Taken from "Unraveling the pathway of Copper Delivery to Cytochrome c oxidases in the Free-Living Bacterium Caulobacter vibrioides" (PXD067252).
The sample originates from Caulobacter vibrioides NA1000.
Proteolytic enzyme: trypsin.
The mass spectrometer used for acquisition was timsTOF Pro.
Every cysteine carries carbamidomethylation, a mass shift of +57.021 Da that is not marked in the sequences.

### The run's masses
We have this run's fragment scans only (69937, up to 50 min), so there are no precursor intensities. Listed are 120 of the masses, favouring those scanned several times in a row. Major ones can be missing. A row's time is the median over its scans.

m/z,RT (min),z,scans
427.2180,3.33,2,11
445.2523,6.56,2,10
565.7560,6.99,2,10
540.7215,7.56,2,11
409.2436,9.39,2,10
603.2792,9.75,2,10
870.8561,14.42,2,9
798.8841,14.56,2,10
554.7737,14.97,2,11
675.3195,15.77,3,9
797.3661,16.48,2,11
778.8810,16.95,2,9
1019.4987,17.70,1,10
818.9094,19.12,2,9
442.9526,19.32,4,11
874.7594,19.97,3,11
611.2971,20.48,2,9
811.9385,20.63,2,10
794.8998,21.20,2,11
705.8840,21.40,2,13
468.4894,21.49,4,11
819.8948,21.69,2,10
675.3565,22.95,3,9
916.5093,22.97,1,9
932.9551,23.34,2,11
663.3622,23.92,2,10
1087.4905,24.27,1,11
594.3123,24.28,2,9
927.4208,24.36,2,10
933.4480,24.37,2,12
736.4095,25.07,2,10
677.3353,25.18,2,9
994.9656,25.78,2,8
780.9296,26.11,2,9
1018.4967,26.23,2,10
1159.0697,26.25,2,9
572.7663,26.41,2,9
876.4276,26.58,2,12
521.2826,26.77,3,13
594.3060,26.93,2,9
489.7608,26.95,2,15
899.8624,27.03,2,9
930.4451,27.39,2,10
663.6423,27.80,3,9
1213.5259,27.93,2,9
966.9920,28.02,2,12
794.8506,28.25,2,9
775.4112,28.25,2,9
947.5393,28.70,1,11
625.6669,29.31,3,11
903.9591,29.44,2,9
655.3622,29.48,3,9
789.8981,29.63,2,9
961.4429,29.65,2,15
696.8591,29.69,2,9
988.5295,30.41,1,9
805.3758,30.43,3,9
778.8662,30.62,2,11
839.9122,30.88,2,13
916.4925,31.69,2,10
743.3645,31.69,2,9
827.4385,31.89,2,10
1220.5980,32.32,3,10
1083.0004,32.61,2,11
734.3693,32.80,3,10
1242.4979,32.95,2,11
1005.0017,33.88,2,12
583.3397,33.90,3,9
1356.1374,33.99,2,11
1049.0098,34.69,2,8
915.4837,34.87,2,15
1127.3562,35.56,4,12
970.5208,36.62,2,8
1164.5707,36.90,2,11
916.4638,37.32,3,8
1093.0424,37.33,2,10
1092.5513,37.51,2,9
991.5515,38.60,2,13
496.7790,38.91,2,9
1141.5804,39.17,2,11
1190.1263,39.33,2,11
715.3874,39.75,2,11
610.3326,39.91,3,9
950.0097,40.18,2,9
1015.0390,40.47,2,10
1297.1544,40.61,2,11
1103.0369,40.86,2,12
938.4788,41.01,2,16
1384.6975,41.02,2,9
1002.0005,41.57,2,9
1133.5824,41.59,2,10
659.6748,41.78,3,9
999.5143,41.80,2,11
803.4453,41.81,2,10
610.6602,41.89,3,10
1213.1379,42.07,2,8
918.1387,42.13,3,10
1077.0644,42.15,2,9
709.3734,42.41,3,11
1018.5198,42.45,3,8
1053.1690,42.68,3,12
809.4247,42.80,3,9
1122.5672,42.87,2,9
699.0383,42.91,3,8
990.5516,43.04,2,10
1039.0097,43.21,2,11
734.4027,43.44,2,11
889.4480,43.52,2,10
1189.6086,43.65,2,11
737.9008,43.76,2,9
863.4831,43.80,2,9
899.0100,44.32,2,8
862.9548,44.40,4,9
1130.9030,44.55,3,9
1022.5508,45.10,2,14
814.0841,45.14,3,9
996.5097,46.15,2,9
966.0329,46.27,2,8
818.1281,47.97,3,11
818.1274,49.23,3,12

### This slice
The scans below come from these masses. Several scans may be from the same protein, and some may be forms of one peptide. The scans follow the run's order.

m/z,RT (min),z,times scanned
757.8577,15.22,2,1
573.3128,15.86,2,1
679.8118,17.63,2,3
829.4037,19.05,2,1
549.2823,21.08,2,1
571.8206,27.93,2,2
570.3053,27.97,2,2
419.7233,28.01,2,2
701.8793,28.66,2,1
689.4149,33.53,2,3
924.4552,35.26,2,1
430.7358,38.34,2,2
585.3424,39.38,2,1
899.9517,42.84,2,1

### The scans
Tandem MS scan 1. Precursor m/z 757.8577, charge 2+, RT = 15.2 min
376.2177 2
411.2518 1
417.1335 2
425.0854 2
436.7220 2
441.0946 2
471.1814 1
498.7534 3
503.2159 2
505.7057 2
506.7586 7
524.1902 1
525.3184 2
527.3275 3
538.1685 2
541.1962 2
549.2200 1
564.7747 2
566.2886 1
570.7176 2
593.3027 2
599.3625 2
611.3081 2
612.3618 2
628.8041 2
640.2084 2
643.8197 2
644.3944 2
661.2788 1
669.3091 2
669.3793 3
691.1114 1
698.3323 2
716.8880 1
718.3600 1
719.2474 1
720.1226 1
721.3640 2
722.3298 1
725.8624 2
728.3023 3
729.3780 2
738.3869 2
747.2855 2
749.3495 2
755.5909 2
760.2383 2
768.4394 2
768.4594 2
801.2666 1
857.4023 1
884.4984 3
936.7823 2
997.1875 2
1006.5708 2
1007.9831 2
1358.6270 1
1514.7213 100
Best candidate: TSAAGDEDVGSPPRR (90%)
Source protein: Uncharacterized protein YifB (chlI, A0A0H3C2V3)
Peak labels: 525.3184 [y4], 612.3618 [y5], 669.3793 [y6], 768.4394 [y7], 506.7586 [y9++], 503.2159 [b6], 747.2855 [b8], 411.2518 [y3-NH3], 376.2177 [y7-NH3++], 698.3323 [y14-H2O++], 749.3495 [parent-NH3++], 1514.7213 [parent]

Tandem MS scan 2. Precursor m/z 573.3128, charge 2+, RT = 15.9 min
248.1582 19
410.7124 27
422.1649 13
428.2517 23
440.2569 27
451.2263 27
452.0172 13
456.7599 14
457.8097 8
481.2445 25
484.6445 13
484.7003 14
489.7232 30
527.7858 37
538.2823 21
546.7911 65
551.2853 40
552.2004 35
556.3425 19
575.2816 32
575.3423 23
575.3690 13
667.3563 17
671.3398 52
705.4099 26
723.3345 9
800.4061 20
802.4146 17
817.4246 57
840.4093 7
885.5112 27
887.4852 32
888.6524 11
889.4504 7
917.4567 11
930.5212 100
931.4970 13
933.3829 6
Best candidate: no confident match

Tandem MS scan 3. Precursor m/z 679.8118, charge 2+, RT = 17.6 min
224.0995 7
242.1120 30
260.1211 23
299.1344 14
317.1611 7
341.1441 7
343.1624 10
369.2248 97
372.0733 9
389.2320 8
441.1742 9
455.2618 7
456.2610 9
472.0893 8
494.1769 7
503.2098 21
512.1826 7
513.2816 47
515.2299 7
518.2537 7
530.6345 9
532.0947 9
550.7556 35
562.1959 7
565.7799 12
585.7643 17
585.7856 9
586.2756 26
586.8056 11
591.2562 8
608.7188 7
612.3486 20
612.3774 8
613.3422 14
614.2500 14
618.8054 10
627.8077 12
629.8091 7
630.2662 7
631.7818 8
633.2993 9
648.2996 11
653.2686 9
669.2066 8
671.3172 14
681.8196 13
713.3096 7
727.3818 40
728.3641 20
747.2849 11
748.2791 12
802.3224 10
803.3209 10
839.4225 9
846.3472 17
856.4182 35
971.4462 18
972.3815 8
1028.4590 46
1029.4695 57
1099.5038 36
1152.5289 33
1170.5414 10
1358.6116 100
Relative to scan 1, the neutral mass is about 156.09 Da lighter. Recurring here: scan 1's b6 and b8. Moved by the same mass: that scan's y4 to 369.2248 (y3 here), y5 to 456.2610 (y4 here), y6 to 513.2816 (y5 here), y7 to 612.3486 (y6 here).
Best candidate: TSAAGDEDVGSPPR (99%)
Source protein: Uncharacterized protein YifB (chlI, A0A0H3C2V3)
Peak labels: 369.2248 [y3], 456.2610 [y4], 513.2816 [y5], 612.3486 [y6], 727.3818 [y7], 856.4182 [y8], 971.4462 [y9], 1028.4590 [y10], 1099.5038 [y11], 1170.5414 [y12], 585.7643 [y12++], 260.1211 [b3], 503.2098 [b6], 747.2849 [b8], 846.3472 [b9], 1152.5289 [y12-H2O], 242.1120 [b3-H2O], 614.2500 [b7-H2O], 972.3815 [b11-H2O], 1029.4695 [y10 M+1]

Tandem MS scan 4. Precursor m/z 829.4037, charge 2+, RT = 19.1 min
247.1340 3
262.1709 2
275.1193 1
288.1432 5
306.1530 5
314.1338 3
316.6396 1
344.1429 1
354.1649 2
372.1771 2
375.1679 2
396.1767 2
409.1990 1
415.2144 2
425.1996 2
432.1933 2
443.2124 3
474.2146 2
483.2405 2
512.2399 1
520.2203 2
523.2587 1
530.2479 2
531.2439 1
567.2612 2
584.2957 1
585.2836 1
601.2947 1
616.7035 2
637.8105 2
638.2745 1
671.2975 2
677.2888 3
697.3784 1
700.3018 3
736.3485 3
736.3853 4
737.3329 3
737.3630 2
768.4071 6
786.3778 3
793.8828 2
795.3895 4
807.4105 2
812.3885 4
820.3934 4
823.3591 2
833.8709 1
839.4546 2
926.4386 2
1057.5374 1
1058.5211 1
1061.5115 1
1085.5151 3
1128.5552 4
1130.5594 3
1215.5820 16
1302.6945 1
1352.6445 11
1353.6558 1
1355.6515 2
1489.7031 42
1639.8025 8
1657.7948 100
Best candidate: APHHSASMAALTGGGHR (99%)
Source protein: Uncharacterized protein YifB (chlI, A0A0H3C2V3)
Peak labels: 483.2405 [y5], 584.2957 [y6], 697.3784 [y7], 768.4071 [y8], 839.4546 [y9], 1057.5374 [y11], 1128.5552 [y12], 1215.5820 [y13], 1352.6445 [y14], 1489.7031 [y15], 793.8828 [y16++], 306.1530 [b3], 443.2124 [b4], 530.2479 [b5], 601.2947 [b6], 409.1990 [y4-NH3], 567.2612 [y6-NH3], 736.3485 [y15-H2O++], 288.1432 [b3-H2O], 425.1996 [b4-H2O], 512.2399 [b5-H2O], 820.3934 [parent-H2O++], 1657.7948 [parent], 372.1771 [internal-PHH], 1353.6558 [y14 M+1]

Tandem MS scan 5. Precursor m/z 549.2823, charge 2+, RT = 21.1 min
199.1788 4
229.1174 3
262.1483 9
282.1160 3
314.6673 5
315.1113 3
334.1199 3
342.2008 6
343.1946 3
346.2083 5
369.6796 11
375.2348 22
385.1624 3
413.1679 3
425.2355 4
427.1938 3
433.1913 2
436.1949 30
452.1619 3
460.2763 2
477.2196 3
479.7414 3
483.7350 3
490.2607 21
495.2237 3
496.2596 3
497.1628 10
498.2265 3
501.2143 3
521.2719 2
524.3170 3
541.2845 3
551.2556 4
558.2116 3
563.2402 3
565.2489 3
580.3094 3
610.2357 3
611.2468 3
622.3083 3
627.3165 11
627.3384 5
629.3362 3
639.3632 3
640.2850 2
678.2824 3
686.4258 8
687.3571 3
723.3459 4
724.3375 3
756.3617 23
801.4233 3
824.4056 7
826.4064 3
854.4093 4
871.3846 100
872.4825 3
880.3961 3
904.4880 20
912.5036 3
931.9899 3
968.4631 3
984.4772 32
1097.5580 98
Best candidate: LIDEHDISR (99%)
Source protein: Putative pre-16S rRNA nuclease (CCNA_02521, B8GZJ7)
Peak labels: 262.1483 [y2], 375.2348 [y3], 490.2607 [y4], 627.3165 [y5], 756.3617 [y6], 871.3846 [y7], 436.1949 [y7++], 984.4772 [y8], 342.2008 [b3], 369.6796 [y6-H2O++], 427.1938 [y7-H2O++], 483.7350 [y8-H2O++], 199.1788 [a2], 1097.5580 [parent], 229.1174 [internal-ID], 497.1628 [internal-DEHD]

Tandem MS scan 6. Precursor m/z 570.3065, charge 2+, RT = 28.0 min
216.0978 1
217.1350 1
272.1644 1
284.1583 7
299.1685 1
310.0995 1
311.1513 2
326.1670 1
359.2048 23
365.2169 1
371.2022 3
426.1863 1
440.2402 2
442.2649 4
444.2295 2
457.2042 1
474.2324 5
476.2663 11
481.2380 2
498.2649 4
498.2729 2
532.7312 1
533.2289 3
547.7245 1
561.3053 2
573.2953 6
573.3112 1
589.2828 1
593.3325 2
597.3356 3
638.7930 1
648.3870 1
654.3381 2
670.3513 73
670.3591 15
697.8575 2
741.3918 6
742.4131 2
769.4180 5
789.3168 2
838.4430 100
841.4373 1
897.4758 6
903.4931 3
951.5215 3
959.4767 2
Best candidate: TSLPAPVDPSR (99%)
Source protein: Peptidase inhibitor, I78 family (CCNA_01765, A0A0H3CA92)
Peak labels: 359.2048 [y3], 474.2324 [y4], 573.2953 [y5], 670.3513 [y6], 741.3918 [y7], 371.2022 [y7++], 838.4430 [y8], 951.5215 [y9], 476.2663 [y9++], 457.2042 [y4-NH3], 284.1583 [b3-H2O], 561.3053 [parent-H2O++], 365.2169 [internal-PAPV]

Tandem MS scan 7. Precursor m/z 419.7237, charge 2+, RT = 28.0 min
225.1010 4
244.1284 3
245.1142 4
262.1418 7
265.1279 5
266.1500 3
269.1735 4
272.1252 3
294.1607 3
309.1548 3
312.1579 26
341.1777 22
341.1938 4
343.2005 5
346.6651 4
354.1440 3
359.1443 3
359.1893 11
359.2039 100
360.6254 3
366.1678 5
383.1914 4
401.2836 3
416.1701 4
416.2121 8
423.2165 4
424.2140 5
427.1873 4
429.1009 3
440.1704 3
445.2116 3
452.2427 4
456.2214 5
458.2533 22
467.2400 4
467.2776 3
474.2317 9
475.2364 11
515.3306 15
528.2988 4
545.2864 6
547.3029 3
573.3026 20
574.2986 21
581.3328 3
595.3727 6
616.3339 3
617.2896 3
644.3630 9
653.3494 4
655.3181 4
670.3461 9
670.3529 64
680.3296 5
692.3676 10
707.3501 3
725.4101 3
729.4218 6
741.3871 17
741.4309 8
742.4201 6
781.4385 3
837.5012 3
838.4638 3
Compared with scan 6, the neutral mass is about 301.17 Da lighter. Recurring here: scan 6's y3, y4, y5, y6 and y7.
Best candidate: PAPVDPSR (99%)
Source protein: Peptidase inhibitor, I78 family (CCNA_01765, A0A0H3CA92)
Peak labels: 359.2039 [y3], 474.2317 [y4], 573.3026 [y5], 670.3529 [y6], 741.3871 [y7], 266.1500 [b3], 341.1938 [y3-H2O], 456.2214 [y4-H2O], 312.1579 [internal-PVD], 383.1914 [internal-APVD]

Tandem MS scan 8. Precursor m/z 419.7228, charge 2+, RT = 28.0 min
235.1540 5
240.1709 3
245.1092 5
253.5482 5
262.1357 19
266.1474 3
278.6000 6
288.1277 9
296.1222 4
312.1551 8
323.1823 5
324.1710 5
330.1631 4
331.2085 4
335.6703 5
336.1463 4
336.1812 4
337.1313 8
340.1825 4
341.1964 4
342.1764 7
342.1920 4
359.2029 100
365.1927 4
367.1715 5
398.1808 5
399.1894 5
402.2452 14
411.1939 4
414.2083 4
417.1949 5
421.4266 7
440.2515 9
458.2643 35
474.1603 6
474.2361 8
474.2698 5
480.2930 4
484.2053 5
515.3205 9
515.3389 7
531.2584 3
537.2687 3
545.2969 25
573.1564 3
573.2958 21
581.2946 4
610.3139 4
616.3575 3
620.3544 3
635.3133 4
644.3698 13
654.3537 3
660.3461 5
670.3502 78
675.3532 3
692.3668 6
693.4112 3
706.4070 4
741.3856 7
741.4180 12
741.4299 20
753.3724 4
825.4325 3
Same precursor as scan 7 and at about the same time. Shared peaks include scan 7's b3, y3, y5, y6 and y7.
Best candidate: PAPVDPSR (99%)
Source protein: Peptidase inhibitor, I78 family (CCNA_01765, A0A0H3CA92)
Peak labels: 359.2029 [y3], 573.2958 [y5], 670.3502 [y6], 741.3856 [y7], 266.1474 [b3], 341.1964 [y3-H2O], 342.1764 [y3-NH3], 312.1551 [internal-PVD]

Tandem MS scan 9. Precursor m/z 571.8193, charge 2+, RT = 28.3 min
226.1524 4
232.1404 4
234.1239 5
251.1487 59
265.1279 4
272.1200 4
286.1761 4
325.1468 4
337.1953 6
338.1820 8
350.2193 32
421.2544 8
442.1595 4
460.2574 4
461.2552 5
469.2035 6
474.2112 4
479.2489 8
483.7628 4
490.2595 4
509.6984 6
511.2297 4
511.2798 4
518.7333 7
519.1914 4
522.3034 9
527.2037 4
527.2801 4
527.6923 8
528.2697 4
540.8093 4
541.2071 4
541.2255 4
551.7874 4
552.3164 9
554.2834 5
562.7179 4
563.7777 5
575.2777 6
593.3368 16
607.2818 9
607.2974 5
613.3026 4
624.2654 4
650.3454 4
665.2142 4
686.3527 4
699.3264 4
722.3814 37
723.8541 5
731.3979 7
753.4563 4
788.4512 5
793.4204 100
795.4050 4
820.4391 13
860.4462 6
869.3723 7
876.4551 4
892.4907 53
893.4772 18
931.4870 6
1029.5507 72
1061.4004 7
Best candidate: LHVAEALAYR (99%)
Source protein: Uncharacterized protein YifB (chlI, A0A0H3C2V3)
Peak labels: 338.1820 [y2], 522.3034 [y4], 593.3368 [y5], 722.3814 [y6], 793.4204 [y7], 892.4907 [y8], 1029.5507 [y9], 251.1487 [b2], 350.2193 [b3], 421.2544 [b4]

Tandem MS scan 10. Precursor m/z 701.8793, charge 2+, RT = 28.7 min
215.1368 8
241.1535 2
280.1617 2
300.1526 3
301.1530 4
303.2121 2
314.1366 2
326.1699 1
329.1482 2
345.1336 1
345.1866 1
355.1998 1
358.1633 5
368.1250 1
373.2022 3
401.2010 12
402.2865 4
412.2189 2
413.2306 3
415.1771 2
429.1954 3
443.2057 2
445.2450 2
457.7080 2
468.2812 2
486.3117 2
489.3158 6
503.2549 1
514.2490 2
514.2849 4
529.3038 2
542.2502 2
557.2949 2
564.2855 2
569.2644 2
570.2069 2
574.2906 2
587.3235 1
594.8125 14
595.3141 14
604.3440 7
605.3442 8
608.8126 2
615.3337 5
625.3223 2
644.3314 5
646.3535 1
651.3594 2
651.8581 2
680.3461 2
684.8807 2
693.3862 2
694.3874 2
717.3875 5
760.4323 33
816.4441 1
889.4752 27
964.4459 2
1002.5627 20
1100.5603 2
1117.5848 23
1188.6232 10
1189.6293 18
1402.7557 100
Best candidate: TIADLEGVDSVKR (99%)
Source protein: Uncharacterized protein YifB (chlI, A0A0H3C2V3)
Peak labels: 303.2121 [y2], 402.2865 [y3], 489.3158 [y4], 604.3440 [y5], 760.4323 [y7], 889.4752 [y8], 445.2450 [y8++], 1002.5627 [y9], 1117.5848 [y10], 1188.6232 [y11], 594.8125 [y11++], 651.3594 [y12++], 215.1368 [b2], 401.2010 [b4], 514.2849 [b5], 1100.5603 [b11], 587.3235 [y5-NH3], 625.3223 [b6-H2O], 1402.7557 [parent], 358.1633 [internal-DLE], 429.1954 [internal-ADLE], 595.3141 [y11++ M+1], 651.8581 [y12++ M+1]

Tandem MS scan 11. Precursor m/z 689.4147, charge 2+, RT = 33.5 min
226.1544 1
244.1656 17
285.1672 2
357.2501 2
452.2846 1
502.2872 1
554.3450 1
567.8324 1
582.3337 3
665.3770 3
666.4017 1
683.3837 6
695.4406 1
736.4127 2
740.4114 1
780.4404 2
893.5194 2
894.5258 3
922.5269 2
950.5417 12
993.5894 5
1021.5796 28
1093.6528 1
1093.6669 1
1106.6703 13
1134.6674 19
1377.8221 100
Best candidate: RIVANLAPADLPK (90%)
Source protein: Uncharacterized protein YifB (chlI, A0A0H3C2V3)
Peak labels: 244.1656 [y2], 357.2501 [y3], 554.3450 [b5], 1021.5796 [b10], 1134.6674 [b11], 567.8324 [b11++], 226.1544 [y2-H2O], 502.2872 [b10-H2O++], 993.5894 [a10], 1106.6703 [a11], 1377.8221 [parent]

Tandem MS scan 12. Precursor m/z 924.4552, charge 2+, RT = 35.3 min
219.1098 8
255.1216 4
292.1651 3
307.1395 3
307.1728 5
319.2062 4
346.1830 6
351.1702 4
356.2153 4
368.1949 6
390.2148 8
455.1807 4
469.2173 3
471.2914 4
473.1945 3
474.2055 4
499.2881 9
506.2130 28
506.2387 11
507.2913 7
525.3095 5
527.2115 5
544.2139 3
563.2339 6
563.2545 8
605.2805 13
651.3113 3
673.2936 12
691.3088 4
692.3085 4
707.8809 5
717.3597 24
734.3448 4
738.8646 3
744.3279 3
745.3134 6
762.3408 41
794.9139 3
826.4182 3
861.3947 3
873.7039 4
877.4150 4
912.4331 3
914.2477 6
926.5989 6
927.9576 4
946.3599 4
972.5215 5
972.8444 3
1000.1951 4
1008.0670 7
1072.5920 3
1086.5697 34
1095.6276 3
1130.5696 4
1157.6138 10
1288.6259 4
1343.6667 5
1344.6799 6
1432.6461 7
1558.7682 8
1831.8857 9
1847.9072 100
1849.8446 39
Best candidate: AFAQSGEAPSALIVCGGGR (99%)
Source protein: Anhydro-N-acetylmuramic acid kinase (anmK, Q9A757)
Peak labels: 346.1830 [y4], 506.2130 [y5], 605.2805 [y6], 1086.5697 [y11], 1157.6138 [y12], 1343.6667 [y14], 1558.7682 [y16], 219.1098 [b2], 691.3088 [b7], 762.3408 [b8], 1130.5696 [b12], 673.2936 [b7-H2O], 744.3279 [b8-H2O], 745.3134 [b8-NH3], 734.3448 [a8], 1847.9072 [parent], 1344.6799 [y14 M+1]

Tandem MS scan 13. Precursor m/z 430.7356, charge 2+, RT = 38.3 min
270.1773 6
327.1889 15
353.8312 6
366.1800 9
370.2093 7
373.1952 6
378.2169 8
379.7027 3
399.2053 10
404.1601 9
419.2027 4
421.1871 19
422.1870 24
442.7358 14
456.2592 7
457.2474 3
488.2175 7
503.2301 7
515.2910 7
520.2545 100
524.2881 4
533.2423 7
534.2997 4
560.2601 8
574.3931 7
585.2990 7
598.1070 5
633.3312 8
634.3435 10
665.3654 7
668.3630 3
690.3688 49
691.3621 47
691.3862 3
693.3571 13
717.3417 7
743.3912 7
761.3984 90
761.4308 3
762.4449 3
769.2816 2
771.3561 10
Best candidate: no confident match

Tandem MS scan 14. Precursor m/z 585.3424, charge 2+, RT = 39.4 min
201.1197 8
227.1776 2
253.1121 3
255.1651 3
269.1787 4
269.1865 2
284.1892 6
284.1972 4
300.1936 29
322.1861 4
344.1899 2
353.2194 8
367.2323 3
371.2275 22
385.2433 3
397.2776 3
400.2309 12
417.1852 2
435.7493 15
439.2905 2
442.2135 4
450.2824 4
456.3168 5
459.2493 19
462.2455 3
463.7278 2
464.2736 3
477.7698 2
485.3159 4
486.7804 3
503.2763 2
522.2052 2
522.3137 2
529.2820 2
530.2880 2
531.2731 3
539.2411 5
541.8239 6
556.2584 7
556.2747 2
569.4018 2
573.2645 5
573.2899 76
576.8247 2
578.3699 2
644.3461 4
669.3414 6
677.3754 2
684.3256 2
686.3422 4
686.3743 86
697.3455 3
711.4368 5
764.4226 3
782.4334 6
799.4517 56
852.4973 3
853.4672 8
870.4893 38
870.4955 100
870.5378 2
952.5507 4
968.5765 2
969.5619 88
Best candidate: SLVALINHFR (99%)
Source protein: Uncharacterized protein YifB (chlI, A0A0H3C2V3)
Peak labels: 322.1861 [y2], 459.2493 [y3], 573.2899 [y4], 686.3743 [y5], 799.4517 [y6], 400.2309 [y6++], 870.4955 [y7], 435.7493 [y7++], 969.5619 [y8], 541.8239 [y9++], 201.1197 [b2], 300.1936 [b3], 371.2275 [b4], 711.4368 [b7], 442.2135 [y3-NH3], 556.2584 [y4-NH3], 669.3414 [y5-NH3], 782.4334 [y6-NH3], 853.4672 [y7-NH3], 952.5507 [y8-NH3], 353.2194 [b4-H2O], 576.8247 [parent-NH3++], 284.1972 [internal-LVA], 397.2776 [internal-LVAL]

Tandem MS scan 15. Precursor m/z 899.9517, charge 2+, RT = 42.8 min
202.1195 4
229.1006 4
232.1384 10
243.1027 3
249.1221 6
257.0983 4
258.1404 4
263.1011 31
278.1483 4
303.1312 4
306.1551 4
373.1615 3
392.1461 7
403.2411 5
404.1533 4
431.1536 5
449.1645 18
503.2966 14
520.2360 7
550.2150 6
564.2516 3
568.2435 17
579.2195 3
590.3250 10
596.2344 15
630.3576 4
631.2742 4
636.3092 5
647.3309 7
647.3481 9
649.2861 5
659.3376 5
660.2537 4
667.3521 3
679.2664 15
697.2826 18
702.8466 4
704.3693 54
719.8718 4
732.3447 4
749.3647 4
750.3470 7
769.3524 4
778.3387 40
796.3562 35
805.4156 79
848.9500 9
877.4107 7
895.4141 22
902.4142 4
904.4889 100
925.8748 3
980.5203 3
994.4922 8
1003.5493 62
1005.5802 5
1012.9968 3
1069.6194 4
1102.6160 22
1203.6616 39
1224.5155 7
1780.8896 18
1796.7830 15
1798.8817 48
Best candidate: DFEGFTVVVTGGSTGLGR (99%)
Source protein: D-xylose 1-dehydrogenase (CCNA_02738, A0A0H3C9W0)
Peak labels: 232.1384 [y2], 503.2966 [y5], 590.3250 [y6], 647.3481 [y7], 704.3693 [y8], 805.4156 [y9], 904.4889 [y10], 1003.5493 [y11], 1102.6160 [y12], 1203.6616 [y13], 263.1011 [b2], 392.1461 [b3], 449.1645 [b4], 596.2344 [b5], 697.2826 [b6], 796.3562 [b7], 895.4141 [b8], 994.4922 [b9], 667.3521 [y14-NH3++], 431.1536 [b4-H2O], 679.2664 [b6-H2O], 778.3387 [b7-H2O], 877.4107 [b8-H2O], 568.2435 [a5], 249.1221 [internal-FT], 303.1312 [internal-TGGS]

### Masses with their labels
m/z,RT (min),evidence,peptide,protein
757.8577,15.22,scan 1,TSAAGDEDVGSPPRR,chlI
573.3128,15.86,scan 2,no label,-
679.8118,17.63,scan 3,TSAAGDEDVGSPPR,chlI
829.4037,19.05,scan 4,APHHSASMAALTGGGHR,chlI
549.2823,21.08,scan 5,LIDEHDISR,CCNA_02521
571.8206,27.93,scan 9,LHVAEALAYR,chlI
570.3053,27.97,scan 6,TSLPAPVDPSR,"Peptidase inhibitor, I78 family (A0A0H3CA92)"
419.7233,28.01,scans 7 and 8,PAPVDPSR,"Peptidase inhibitor, I78 family (A0A0H3CA92)"
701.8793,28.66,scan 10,TIADLEGVDSVKR,chlI
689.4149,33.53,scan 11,RIVANLAPADLPK,chlI
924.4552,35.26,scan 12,AFAQSGEAPSALIVCGGGR,anmK
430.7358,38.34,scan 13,no label,-
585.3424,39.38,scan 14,SLVALINHFR,chlI
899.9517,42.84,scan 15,DFEGFTVVVTGGSTGLGR,D-xylose 1-dehydrogenase (A0A0H3C9W0)

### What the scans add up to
- Scans 1, 3, 4, 9, 10, 11 and 14: 7 peptides of Uncharacterized protein YifB (chlI, A0A0H3C2V3). These scans cover residues 63-75, 158-167, 267-283, 476-498 and 500-514 of its 535 residues.
- Scans 6, 7 and 8: 2 peptides of Peptidase inhibitor, I78 family (CCNA_01765, A0A0H3CA92). These scans cover residues 67-77 of its 113 residues.